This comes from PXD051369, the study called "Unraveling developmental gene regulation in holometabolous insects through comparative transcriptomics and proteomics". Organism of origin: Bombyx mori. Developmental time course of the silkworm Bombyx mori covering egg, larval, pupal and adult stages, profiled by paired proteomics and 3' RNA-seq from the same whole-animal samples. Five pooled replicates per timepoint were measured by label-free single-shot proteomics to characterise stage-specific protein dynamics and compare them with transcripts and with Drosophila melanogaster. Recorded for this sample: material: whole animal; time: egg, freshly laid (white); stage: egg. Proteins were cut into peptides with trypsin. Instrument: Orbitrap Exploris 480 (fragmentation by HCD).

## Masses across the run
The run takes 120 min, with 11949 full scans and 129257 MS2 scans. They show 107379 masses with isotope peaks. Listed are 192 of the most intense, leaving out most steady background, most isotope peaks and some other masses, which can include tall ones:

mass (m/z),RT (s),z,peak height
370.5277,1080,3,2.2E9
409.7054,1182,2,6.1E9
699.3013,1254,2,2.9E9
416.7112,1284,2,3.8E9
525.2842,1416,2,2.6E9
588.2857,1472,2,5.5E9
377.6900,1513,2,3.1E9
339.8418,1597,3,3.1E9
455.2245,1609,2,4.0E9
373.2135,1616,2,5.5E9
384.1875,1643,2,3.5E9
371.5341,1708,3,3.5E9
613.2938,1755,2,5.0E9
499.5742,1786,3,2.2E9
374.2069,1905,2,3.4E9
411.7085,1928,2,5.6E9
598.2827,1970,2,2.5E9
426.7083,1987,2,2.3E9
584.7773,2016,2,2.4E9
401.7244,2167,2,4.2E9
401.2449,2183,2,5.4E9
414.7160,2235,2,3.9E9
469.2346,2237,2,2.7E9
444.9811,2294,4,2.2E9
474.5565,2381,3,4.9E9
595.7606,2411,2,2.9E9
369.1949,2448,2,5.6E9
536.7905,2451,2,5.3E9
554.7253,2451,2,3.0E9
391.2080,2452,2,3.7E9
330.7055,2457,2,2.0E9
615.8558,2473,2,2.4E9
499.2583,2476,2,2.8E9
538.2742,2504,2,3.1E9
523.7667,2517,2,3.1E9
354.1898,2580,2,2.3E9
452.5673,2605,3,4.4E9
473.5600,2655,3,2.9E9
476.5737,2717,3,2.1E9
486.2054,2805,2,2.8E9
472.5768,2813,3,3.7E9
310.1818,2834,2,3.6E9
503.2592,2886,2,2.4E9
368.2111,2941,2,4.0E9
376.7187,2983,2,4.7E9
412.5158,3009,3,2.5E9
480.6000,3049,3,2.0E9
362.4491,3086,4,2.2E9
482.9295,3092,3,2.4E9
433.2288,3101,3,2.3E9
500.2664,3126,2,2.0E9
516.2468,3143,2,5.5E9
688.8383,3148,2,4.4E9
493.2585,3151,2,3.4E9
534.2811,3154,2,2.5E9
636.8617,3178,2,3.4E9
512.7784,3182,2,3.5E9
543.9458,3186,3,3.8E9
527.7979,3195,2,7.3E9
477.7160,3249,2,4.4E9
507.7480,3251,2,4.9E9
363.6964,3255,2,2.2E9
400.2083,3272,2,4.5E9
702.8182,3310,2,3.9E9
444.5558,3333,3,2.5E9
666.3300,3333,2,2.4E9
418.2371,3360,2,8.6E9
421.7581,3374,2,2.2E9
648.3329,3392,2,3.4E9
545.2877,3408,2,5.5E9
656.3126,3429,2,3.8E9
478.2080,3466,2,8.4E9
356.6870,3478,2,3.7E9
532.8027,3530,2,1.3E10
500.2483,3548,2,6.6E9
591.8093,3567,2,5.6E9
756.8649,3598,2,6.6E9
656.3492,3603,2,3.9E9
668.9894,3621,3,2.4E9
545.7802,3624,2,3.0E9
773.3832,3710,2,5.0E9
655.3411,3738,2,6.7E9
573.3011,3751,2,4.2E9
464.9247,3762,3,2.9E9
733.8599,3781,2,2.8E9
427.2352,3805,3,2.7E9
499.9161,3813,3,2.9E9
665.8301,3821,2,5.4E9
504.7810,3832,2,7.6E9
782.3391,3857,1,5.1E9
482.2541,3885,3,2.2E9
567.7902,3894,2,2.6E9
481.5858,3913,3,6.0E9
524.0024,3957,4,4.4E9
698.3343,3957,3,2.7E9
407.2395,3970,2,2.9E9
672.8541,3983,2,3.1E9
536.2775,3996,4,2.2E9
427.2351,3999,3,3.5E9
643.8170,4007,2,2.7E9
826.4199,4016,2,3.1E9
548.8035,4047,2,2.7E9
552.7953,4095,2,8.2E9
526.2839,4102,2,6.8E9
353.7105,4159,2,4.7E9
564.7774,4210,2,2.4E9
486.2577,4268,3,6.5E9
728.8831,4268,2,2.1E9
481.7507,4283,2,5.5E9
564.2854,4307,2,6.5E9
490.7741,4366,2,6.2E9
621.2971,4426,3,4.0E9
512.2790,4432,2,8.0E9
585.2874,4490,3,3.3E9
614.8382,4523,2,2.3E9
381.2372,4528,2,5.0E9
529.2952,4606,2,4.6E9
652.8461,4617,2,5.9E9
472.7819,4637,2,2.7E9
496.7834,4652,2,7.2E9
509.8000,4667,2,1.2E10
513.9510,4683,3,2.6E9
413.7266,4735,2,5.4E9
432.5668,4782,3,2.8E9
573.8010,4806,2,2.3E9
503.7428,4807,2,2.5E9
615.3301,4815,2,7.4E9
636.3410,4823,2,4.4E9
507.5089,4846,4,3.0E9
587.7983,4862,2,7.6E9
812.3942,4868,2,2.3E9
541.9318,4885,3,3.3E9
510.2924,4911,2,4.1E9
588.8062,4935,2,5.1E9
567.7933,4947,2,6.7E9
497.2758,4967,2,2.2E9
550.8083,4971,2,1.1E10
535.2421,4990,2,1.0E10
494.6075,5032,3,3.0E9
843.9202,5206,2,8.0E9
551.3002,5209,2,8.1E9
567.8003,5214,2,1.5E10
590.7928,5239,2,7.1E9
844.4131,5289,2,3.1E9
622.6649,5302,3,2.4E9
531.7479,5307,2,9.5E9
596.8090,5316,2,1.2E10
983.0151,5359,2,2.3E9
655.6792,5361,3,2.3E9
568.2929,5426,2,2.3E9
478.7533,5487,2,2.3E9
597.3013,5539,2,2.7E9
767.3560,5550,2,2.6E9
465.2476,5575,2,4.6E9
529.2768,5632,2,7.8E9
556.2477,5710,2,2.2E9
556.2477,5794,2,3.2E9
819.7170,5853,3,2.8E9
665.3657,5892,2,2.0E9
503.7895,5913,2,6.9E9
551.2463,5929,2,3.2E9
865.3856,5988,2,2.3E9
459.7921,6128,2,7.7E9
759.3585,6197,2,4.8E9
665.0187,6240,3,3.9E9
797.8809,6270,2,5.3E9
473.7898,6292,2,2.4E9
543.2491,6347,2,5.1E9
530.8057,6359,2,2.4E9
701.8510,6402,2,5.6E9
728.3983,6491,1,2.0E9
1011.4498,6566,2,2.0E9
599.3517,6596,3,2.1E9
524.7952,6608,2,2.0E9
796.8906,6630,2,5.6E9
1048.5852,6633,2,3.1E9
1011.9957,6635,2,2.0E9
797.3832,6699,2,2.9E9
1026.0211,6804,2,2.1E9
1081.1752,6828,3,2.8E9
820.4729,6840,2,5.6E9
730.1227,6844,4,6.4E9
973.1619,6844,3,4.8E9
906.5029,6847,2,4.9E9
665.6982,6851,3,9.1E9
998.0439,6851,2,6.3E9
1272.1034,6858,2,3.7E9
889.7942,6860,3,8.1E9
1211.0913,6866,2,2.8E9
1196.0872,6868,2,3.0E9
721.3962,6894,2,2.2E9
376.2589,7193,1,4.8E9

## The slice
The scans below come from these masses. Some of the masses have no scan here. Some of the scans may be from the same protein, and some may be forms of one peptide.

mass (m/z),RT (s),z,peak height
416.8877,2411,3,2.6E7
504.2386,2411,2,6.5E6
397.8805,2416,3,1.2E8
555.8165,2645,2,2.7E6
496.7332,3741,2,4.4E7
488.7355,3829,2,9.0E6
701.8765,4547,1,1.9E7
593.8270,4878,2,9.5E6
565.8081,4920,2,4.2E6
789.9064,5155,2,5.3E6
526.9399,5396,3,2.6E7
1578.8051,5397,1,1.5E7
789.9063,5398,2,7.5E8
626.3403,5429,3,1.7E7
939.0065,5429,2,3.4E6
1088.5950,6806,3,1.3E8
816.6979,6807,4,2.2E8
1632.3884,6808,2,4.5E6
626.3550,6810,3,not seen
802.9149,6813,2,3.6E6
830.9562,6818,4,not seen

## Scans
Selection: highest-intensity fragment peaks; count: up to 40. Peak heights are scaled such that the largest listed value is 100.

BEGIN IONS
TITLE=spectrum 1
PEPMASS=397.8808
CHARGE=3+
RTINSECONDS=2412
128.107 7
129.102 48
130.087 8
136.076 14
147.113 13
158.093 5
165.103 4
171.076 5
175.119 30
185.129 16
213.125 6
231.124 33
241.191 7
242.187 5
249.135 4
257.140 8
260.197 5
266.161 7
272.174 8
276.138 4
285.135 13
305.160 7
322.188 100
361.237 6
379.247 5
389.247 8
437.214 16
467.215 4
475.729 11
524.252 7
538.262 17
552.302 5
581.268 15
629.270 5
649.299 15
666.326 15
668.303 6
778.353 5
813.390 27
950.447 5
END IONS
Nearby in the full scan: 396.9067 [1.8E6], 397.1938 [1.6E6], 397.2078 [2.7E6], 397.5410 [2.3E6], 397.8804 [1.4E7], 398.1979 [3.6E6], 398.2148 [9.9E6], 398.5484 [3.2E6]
Assigned peaks:
m/z 175.119: y1+ +R
m/z 322.188: y2+ +F
m/z 437.214: y3+ +D
m/z 538.262: y4+ +T
m/z 666.326: y5+ +Q
m/z 813.390: y6+ +F
m/z 950.447: y7+ +H
m/z 475.729: y7++
m/z 242.187: b2+ +LK
m/z 379.247: b3+ +H
m/z 158.093: y1-NH3+
m/z 305.160: y2-NH3+
m/z 649.299: y5-NH3+
m/z 467.215: y7-NH3++
m/z 361.237: b3-H2O+
m/z 257.140: int. HF-CO
m/z 266.161: int. KH
m/z 285.135: int. HF
First choice: LKHFQTDFR (0.99)

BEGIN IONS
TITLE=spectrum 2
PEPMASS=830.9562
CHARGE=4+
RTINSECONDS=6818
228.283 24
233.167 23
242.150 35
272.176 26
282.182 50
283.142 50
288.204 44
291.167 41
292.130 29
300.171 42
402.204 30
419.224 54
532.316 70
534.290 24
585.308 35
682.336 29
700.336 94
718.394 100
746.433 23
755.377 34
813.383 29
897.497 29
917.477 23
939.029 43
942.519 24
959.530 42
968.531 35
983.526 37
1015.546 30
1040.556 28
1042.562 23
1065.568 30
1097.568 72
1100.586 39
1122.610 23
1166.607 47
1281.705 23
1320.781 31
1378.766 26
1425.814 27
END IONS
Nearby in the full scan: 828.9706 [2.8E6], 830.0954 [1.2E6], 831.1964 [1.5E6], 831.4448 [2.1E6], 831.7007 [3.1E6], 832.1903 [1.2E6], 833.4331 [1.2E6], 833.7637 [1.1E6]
Assigned peaks:
m/z 534.290: y6+
m/z 746.433: y8+ +LV
m/z 1320.781: y13+
m/z 939.029: y19++
m/z 897.497: b7+
m/z 968.531: b8+ +A
m/z 1097.568: b9+ +E
m/z 1281.705: b11+ +LA
m/z 1040.556: b19-H2O++
First choice: TH[+57.0215]LLFLDAELAYPTSTGLPLHLNLVGSATAK (0.30)

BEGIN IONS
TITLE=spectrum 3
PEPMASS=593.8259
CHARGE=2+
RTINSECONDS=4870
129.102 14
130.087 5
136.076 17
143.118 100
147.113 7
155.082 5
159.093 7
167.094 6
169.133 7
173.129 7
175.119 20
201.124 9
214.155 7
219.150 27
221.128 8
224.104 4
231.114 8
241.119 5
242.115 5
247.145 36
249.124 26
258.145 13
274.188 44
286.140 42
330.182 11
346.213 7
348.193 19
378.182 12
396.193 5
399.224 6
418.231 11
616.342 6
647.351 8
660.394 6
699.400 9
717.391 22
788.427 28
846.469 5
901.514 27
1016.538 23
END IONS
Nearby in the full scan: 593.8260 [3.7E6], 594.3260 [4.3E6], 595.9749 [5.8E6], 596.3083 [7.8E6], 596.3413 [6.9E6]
Assigned peaks:
m/z 175.119: y1+ +R
m/z 274.188: y2+ +V
m/z 616.342: y5+ +NID
m/z 717.391: y6+ +T
m/z 788.427: y7+ +A
m/z 901.514: y8+ +L
m/z 1016.538: y9+ +D
m/z 286.140: b2+ +[+57.0215]-LD
m/z 399.224: b3+ +L
m/z 143.118: a1+
m/z 258.145: a2+
First choice: [+57.0215]-LDLATNIDVR (0.80)

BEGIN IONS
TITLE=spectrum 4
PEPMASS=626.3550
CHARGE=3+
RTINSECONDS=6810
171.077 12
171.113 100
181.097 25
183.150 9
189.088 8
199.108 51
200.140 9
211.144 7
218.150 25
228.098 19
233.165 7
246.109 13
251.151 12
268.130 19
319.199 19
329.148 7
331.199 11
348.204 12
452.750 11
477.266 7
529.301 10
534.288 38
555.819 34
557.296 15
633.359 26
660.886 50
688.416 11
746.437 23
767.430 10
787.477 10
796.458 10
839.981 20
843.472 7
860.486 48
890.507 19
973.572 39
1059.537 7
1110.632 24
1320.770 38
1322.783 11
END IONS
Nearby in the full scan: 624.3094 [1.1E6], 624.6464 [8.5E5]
Assigned peaks:
m/z 218.150: y2+ +AK
m/z 319.199: y3+ +T
m/z 477.266: y5+ +SA
m/z 534.288: y6+ +G
m/z 633.359: y7+ +V
m/z 746.437: y8+ +L
m/z 860.486: y9+ +N
m/z 973.572: y10+ +L
m/z 1110.632: y11+ +H
m/z 555.819: y11++
m/z 1320.770: y13+ +PL
m/z 660.886: y13++
m/z 796.458: y16++ +TGL
m/z 839.981: y17++ +S
m/z 890.507: y18++ +T
m/z 199.108: b2+ +PT
m/z 557.296: b6+
m/z 767.430: b8+ +PL
m/z 452.750: b9++ +H
m/z 200.140: y2-H2O+
m/z 181.097: b2-H2O+
m/z 268.130: b3-H2O+
m/z 171.113: a2+
m/z 529.301: a6+
m/z 171.077: int. TS-H2O
m/z 183.150: int. LP-CO
m/z 189.088: int. TS
m/z 211.144: int. LP
m/z 228.098: int. STG-H2O
m/z 246.109: int. STG
m/z 251.151: int. LH
m/z 348.204: int. PLH
m/z 688.416: int. PLHLNL
First choice: PTSTGLPLHLNLVGSATAK (0.99)

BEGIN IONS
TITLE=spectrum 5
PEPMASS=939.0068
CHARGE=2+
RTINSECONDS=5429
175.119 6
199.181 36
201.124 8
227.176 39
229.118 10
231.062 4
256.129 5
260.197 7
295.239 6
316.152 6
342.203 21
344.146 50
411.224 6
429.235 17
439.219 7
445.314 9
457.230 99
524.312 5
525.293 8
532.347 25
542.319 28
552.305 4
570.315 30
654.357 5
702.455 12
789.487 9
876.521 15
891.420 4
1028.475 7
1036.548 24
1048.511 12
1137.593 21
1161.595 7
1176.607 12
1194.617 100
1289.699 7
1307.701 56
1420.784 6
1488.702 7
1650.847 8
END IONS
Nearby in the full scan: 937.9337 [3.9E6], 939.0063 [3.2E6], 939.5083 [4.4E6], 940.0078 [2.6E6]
Assigned peaks:
m/z 260.197: y2+ +LK
m/z 445.314: y3+ +K[+57.0215]
m/z 532.347: y4+ +S
m/z 702.455: y6+ +GI
m/z 789.487: y7+ +S
m/z 876.521: y8+ +S
m/z 1036.548: y9+ +C[+57.0215]
m/z 1137.593: y10+ +T
m/z 1194.617: y11+ +G
m/z 1307.701: y12+ +L
m/z 654.357: y12++
m/z 1420.784: y13+ +I
m/z 1650.847: y15+ +DD
m/z 227.176: b2+ +IL
m/z 342.203: b3+ +D
m/z 457.230: b4+ +D
m/z 570.315: b5+ +I
m/z 1176.607: y11-H2O+
m/z 1289.699: y12-H2O+
m/z 439.219: b4-H2O+
m/z 552.305: b5-H2O+
m/z 199.181: a2+
m/z 429.235: a4+
m/z 542.319: a5+
m/z 201.124: int. IS
m/z 229.118: int. LD
m/z 231.062: int. DD
m/z 344.146: int. LDD
First choice: ILDDILGTC[+57.0215]SSGISK[+57.0215]LK (0.90)

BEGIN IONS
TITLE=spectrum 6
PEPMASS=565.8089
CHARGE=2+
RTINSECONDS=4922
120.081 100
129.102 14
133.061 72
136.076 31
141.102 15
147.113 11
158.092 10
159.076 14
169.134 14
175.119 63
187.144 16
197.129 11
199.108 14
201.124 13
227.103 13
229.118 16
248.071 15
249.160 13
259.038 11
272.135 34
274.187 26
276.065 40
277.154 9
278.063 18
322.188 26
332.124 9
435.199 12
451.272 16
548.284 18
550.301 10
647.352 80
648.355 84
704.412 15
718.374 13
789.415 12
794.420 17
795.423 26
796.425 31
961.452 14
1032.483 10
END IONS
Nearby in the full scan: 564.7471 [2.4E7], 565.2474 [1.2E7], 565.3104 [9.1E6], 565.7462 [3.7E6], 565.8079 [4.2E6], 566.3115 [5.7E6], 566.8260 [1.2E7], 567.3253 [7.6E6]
Assigned peaks:
m/z 175.119: y1+ +R
m/z 274.187: y2+ +V
m/z 718.374: y6+
m/z 789.415: y7+ +A
m/z 229.118: b2+ +LD
m/z 158.092: y1-NH3+
m/z 201.124: a2+
First choice: LDLATN[+0.9840]IDVR (0.90)

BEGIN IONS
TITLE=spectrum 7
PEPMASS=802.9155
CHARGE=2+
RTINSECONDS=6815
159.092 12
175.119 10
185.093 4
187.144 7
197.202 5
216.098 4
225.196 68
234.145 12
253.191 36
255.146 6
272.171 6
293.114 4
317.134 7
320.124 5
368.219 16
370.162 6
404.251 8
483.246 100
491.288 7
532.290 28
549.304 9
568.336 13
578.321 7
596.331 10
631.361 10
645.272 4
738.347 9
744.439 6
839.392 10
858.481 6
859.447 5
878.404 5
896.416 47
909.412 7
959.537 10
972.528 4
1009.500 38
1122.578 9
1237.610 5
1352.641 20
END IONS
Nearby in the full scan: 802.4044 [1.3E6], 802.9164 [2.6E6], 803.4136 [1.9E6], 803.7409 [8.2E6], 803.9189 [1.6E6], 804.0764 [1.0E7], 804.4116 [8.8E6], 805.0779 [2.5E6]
Assigned peaks:
m/z 234.145: y2+ +SK
m/z 404.251: y4+ +GI
m/z 491.288: y5+ +S
m/z 578.321: y6+ +S
m/z 738.347: y7+ +C[+57.0215]
m/z 839.392: y8+ +T
m/z 896.416: y9+ +G
m/z 1009.500: y10+ +L
m/z 1122.578: y11+ +I
m/z 1237.610: y12+ +D
m/z 1352.641: y13+ +D
m/z 253.191: b2+ +[+26.0157]-IL
m/z 368.219: b3+ +D
m/z 483.246: b4+ +D
m/z 596.331: b5+ +I
m/z 878.404: y9-H2O+
m/z 225.196: a2+
m/z 568.336: a5+
First choice: [+26.0157]-ILDDILGTC[+57.0215]SSGISK (0.85)

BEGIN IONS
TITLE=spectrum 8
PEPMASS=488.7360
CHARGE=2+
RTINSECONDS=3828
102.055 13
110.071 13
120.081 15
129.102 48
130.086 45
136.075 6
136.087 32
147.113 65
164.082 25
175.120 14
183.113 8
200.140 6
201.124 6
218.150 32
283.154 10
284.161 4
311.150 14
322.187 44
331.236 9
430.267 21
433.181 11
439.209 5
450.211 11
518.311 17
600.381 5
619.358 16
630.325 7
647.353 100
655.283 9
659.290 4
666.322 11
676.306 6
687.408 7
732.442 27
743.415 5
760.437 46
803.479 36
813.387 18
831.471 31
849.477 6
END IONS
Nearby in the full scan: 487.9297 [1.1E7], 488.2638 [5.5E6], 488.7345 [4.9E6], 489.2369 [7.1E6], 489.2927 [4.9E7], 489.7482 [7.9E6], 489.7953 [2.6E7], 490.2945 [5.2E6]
Relative to scan 1, this peptide measures about 215.16 Da lighter. Recurring here: that scan's y1+, y2+, y5+ and y6+. Shifted by that mass: scan 1's b3+ to 164.082 (b1+ here).
Assigned peaks:
m/z 175.120: y1+ +R
m/z 322.187: y2+ +F
m/z 666.322: y5+ +QTD
m/z 813.387: y6+ +F
m/z 164.082: b1+ +[+26.0157]-H
m/z 311.150: b2+ +F
m/z 439.209: b3+ +Q
m/z 655.283: b5+ +TD
m/z 136.087: a1+
m/z 283.154: a2+
m/z 110.071: H immonium
m/z 120.081: F immonium
First choice: [+26.0157]-HFQTDFR (0.80)

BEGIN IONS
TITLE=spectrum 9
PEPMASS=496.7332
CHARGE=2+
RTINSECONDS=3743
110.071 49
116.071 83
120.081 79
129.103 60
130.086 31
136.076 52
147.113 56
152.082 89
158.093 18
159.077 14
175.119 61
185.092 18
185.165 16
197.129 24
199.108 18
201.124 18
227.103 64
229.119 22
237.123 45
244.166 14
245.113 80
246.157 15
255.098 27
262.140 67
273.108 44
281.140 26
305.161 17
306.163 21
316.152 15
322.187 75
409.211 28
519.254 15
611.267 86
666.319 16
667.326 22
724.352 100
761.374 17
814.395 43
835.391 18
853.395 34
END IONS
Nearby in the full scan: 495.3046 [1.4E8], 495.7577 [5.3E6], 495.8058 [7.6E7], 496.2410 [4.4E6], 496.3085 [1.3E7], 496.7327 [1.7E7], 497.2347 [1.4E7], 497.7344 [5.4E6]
Compared with scan 1, this peptide measures about 199.17 Da lighter. The peaks in common include scan 1's y1+, y2+ and y5+.
Assigned peaks:
m/z 175.119: y1+ +R
m/z 322.187: y2+ +F
m/z 666.319: y5+ +QTD
m/z 158.093: y1-NH3+
m/z 305.161: y2-NH3+
m/z 152.082: a1+
m/z 110.071: H immonium
m/z 120.081: F immonium
First choice: [+42.0106]-HFQTDFR (0.50)

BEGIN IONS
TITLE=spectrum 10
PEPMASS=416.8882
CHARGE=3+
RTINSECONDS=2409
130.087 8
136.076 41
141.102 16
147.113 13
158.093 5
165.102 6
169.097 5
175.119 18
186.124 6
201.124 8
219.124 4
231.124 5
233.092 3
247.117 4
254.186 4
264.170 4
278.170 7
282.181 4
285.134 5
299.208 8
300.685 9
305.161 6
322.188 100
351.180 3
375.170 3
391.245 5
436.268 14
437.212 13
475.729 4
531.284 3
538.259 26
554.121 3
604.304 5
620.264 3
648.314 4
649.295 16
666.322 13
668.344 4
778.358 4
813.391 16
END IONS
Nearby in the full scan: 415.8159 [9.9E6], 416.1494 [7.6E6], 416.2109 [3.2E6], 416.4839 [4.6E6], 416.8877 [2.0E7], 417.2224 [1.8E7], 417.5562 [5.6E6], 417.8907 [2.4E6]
Assigned peaks:
m/z 175.119: y1+ +R
m/z 322.188: y2+ +F
m/z 437.212: y3+ +D
m/z 538.259: y4+ +T
m/z 666.322: y5+ +Q
m/z 813.391: y6+ +F
m/z 475.729: y7++ +H
m/z 299.208: b2+ +LK[+57.0215]
m/z 436.268: b3+ +H
m/z 158.093: y1-NH3+
m/z 305.161: y2-NH3+
m/z 648.314: y5-H2O+
m/z 649.295: y5-NH3+
m/z 282.181: b2-NH3+
m/z 141.102: b2-H2O++
m/z 285.134: int. HF
First choice: LK[+57.0215]HFQTDFR (0.45); alternatively [+57.0215]-LKHFQTDFR (0.30)
Localization is not certain.

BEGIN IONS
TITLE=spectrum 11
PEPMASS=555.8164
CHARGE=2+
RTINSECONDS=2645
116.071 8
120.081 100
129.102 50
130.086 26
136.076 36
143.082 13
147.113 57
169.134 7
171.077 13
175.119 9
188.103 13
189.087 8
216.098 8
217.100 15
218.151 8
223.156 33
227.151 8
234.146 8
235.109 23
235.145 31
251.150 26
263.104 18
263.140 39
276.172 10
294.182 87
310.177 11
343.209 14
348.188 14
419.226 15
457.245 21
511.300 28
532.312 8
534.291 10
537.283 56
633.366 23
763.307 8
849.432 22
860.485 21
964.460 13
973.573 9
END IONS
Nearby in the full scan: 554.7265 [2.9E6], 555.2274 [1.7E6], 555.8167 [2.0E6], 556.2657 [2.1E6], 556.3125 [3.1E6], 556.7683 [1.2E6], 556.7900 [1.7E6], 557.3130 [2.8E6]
Against scan 4, the neutral mass is about 766.42 Da lighter. Shared peaks include that scan's y2+, y6+, y7+, y9+ and y10+.
Assigned peaks:
m/z 147.113: y1+ +K
m/z 218.151: y2+ +A
m/z 534.291: y6+
m/z 633.366: y7+ +V
m/z 860.485: y9+ +NL
m/z 973.573: y10+ +L
m/z 251.150: b2+ +HL
m/z 129.102: y1-H2O+
m/z 130.086: y1-NH3+
m/z 223.156: a2+
m/z 216.098: int. GSA
First choice: HLNLVGSATAK (0.99)

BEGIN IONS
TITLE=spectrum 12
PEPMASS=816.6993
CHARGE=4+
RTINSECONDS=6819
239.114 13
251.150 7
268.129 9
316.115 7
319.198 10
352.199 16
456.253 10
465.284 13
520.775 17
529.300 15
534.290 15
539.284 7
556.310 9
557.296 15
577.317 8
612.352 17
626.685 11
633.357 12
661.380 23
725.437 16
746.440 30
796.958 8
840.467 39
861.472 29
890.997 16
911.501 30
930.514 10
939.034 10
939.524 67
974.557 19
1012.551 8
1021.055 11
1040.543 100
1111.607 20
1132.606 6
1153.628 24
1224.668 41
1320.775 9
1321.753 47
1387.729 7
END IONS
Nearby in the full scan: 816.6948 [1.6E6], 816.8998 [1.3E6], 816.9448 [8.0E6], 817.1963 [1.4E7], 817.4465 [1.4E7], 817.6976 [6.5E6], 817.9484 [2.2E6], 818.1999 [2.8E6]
Relative to scan 4, this peptide measures about 1386.72 Da heavier. Recurring here: that scan's y3+, y6+, y7+, y8+ and y13+.
Assigned peaks:
m/z 319.198: y3+ +TAK
m/z 534.290: y6+ +GSA
m/z 633.357: y7+ +V
m/z 746.440: y8+ +L
m/z 1320.775: y13+
m/z 939.034: y19++
m/z 239.114: b2+ +TH
m/z 352.199: b3+ +L
m/z 465.284: b4+ +L
m/z 612.352: b5+ +F
m/z 725.437: b6+ +L
m/z 840.467: b7+ +D
m/z 911.501: b8+ +A
m/z 456.253: b8++
m/z 1040.543: b9+ +E
m/z 520.775: b9++
m/z 1153.628: b10+ +L
m/z 577.317: b10++
m/z 1224.668: b11+ +A
m/z 1387.729: b12+ +Y
m/z 930.514: y19-NH3++
m/z 1012.551: a9+
m/z 251.150: int. HL
m/z 316.115: int. DAE
m/z 557.296: int. PTSTGL
First choice: THLLFLDAELAYPTSTGLPLHLNLVGSATAK (0.99)

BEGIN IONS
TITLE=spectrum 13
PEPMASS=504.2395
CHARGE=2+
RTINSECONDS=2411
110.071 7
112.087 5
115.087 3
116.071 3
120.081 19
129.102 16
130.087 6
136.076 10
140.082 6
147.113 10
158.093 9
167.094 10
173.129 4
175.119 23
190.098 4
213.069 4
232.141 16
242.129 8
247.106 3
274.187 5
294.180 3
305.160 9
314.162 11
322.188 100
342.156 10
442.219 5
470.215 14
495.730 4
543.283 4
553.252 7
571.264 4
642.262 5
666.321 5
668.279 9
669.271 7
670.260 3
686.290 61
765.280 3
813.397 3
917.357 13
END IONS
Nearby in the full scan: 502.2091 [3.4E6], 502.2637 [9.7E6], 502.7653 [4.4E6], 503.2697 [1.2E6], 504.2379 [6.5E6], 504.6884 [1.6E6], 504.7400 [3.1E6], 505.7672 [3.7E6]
Against scan 1, the neutral mass is about 184.16 Da lighter. The peaks in common include that scan's y1+, y2+, y5+ and y6+.
Assigned peaks:
m/z 175.119: y1+ +R
m/z 322.188: y2+ +F
m/z 666.321: y5+ +QTD
m/z 813.397: y6+ +F
m/z 342.156: b2+ +[+57.0215]-HF
m/z 470.215: b3+ +Q
m/z 571.264: b4+ +T
m/z 686.290: b5+ +D
m/z 158.093: y1-NH3+
m/z 305.160: y2-NH3+
m/z 553.252: b4-H2O+
m/z 668.279: b5-H2O+
m/z 167.094: a1+
m/z 314.162: a2+
m/z 442.219: a3+
m/z 495.730: precursor-NH3++
m/z 110.071: H immonium
m/z 112.087: R-NH3 immonium
m/z 120.081: F immonium
First choice: [+57.0215]-HFQTDFR (0.60); alternatively H[+57.0215]FQTDFR (0.30)
Localization is not certain.

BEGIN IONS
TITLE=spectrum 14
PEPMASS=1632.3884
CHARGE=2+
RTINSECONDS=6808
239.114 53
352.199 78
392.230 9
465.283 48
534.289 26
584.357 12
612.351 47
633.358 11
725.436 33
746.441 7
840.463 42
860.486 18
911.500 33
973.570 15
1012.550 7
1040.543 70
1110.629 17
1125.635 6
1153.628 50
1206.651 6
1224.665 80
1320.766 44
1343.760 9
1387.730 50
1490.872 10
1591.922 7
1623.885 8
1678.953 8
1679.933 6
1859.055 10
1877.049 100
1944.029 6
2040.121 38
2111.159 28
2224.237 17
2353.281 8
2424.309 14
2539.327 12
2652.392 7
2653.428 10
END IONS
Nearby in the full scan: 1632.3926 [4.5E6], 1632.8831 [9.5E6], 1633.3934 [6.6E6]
The same neutral mass as scan 12, at another charge and at about the same time. Recurring here: scan 12's b9+, b10+, b11+, b12+, y6+, y7+, y8+ and y13+.
Assigned peaks:
m/z 534.289: y6+
m/z 633.358: y7+ +V
m/z 746.441: y8+ +L
m/z 860.486: y9+ +N
m/z 973.570: y10+ +L
m/z 1110.629: y11+ +H
m/z 1320.766: y13+ +PL
m/z 1490.872: y15+ +GL
m/z 1591.922: y16+ +T
m/z 1678.953: y17+ +S
m/z 1877.049: y19+ +PT
m/z 2040.121: y20+ +Y
m/z 2111.159: y21+ +A
m/z 2224.237: y22+ +L
m/z 2353.281: y23+ +E
m/z 2424.309: y24+ +A
m/z 2539.327: y25+ +D
m/z 239.114: b2+ +TH
m/z 352.199: b3+ +L
m/z 465.283: b4+ +L
m/z 612.351: b5+ +F
m/z 725.436: b6+ +L
m/z 840.463: b7+ +D
m/z 911.500: b8+ +A
m/z 1040.543: b9+ +E
m/z 1153.628: b10+ +L
m/z 1224.665: b11+ +A
m/z 1387.730: b12+ +Y
m/z 1944.029: b18+
m/z 1859.055: y19-H2O+
m/z 1206.651: b11-H2O+
m/z 584.357: a5+
m/z 1012.550: a9+
m/z 1125.635: a10+
m/z 1623.885: precursor-NH3++
First choice: THLLFLDAELAYPTSTGLPLHLNLVGSATAK (0.99)

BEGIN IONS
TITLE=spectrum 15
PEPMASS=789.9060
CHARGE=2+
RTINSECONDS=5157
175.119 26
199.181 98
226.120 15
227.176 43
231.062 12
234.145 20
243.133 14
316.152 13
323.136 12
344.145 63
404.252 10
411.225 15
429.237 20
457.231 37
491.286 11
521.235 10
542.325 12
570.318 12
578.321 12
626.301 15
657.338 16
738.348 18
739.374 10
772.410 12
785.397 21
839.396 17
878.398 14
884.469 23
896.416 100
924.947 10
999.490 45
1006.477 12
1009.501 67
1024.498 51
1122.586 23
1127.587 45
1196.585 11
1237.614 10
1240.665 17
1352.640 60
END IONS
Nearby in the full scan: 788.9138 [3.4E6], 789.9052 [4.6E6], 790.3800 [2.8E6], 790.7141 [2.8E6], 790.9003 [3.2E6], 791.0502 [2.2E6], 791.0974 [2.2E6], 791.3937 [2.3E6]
Relative to scan 7, this peptide measures about 26.02 Da lighter. Recurring here: that scan's y6+, y7+, y8+, y9+, y10+, y11+, y12+ and y13+. Moved by the same mass: that scan's b2+ to 227.176, b4+ to 457.231, b5+ to 570.318.
Assigned peaks:
m/z 234.145: y2+ +SK
m/z 404.252: y4+ +GI
m/z 491.286: y5+ +S
m/z 578.321: y6+ +S
m/z 738.348: y7+ +C[+57.0215]
m/z 839.396: y8+ +T
m/z 896.416: y9+ +G
m/z 1009.501: y10+ +L
m/z 1122.586: y11+ +I
m/z 1237.614: y12+ +D
m/z 1352.640: y13+ +D
m/z 227.176: b2+ +IL
m/z 457.231: b4+ +DD
m/z 570.318: b5+ +I
m/z 199.181: a2+
m/z 429.237: a4+
m/z 231.062: int. DD
m/z 344.145: int. LDD
First choice: ILDDILGTC[+57.0215]SSGISK (0.99)

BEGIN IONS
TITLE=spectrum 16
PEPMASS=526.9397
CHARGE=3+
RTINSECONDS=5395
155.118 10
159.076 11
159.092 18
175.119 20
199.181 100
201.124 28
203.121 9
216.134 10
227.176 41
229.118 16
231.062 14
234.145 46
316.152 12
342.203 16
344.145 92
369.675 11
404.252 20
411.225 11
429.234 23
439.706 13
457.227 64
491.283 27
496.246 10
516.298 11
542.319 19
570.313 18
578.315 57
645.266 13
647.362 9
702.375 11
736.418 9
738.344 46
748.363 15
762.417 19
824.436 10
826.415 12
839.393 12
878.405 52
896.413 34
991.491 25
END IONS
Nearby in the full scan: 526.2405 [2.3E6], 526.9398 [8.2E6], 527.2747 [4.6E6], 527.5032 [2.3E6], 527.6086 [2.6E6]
The same neutral mass as scan 15, in a different charge state, but 4 min later. Recurring here: that scan's b5+, y2+, y4+, y5+, y6+, y7+, y8+ and y9+.
Assigned peaks:
m/z 234.145: y2+ +SK
m/z 404.252: y4+ +GI
m/z 491.283: y5+ +S
m/z 578.315: y6+ +S
m/z 738.344: y7+ +C[+57.0215]
m/z 369.675: y7++
m/z 839.393: y8+ +T
m/z 896.413: y9+ +G
m/z 227.176: b2+ +IL
m/z 342.203: b3+ +D
m/z 457.227: b4+ +D
m/z 570.313: b5+ +I
m/z 216.134: y2-H2O+
m/z 878.405: y9-H2O+
m/z 439.706: y9-H2O++
m/z 991.491: y10-H2O+
m/z 496.246: y10-H2O++
m/z 199.181: a2+
m/z 429.234: a4+
m/z 542.319: a5+
m/z 159.076: int. GT
m/z 201.124: int. IS
m/z 229.118: int. LD
m/z 231.062: int. DD
m/z 344.145: int. LDD
First choice: ILDDILGTC[+57.0215]SSGISK (0.99)

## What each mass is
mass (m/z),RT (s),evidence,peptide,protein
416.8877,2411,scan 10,LK[+57.0215]HFQTDFR (only a guess),"I, if the peptide is right"
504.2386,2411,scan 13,[+57.0215]-HFQTDFR (site uncertain),I
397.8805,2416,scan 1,LKHFQTDFR,I
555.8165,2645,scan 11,HLNLVGSATAK,I
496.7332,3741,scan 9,[+42.0106]-HFQTDFR (uncertain),"I, if the peptide is right"
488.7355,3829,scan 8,[+26.0157]-HFQTDFR (uncertain),"I, if the peptide is right"
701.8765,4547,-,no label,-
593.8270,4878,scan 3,[+57.0215]-LDLATNIDVR (uncertain),"I, if the peptide is right"
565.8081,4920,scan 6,LDLATN[+0.9840]IDVR,I
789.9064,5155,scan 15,ILDDILGTC[+57.0215]SSGISK,I
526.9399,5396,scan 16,ILDDILGTC[+57.0215]SSGISK,I
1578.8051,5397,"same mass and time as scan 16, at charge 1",ILDDILGTC[+57.0215]SSGISK,I
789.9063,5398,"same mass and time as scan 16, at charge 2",ILDDILGTC[+57.0215]SSGISK,I
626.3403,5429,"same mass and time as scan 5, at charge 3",ILDDILGTC[+57.0215]SSGISK[+57.0215]LK,I
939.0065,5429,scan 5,ILDDILGTC[+57.0215]SSGISK[+57.0215]LK,I
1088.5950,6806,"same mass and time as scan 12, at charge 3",THLLFLDAELAYPTSTGLPLHLNLVGSATAK,I
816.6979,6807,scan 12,THLLFLDAELAYPTSTGLPLHLNLVGSATAK,I
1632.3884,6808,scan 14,THLLFLDAELAYPTSTGLPLHLNLVGSATAK,I
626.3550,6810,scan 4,PTSTGLPLHLNLVGSATAK,I
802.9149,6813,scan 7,[+26.0157]-ILDDILGTC[+57.0215]SSGISK,I
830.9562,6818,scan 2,TH[+57.0215]LLFLDAELAYPTSTGLPLHLNLVGSATAK (only a guess),"I, if the peptide is right"

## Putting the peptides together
- Scans 1, 4, 5, 6, 7, 11, 12, 13, 14, 15 and 16: 8 peptides of Apolipophorin protein (I, G1UIS8). These scans cover residues 763-827 of its 3317 residues. Scans 2, 3, 8, 9 and 10 may belong here too.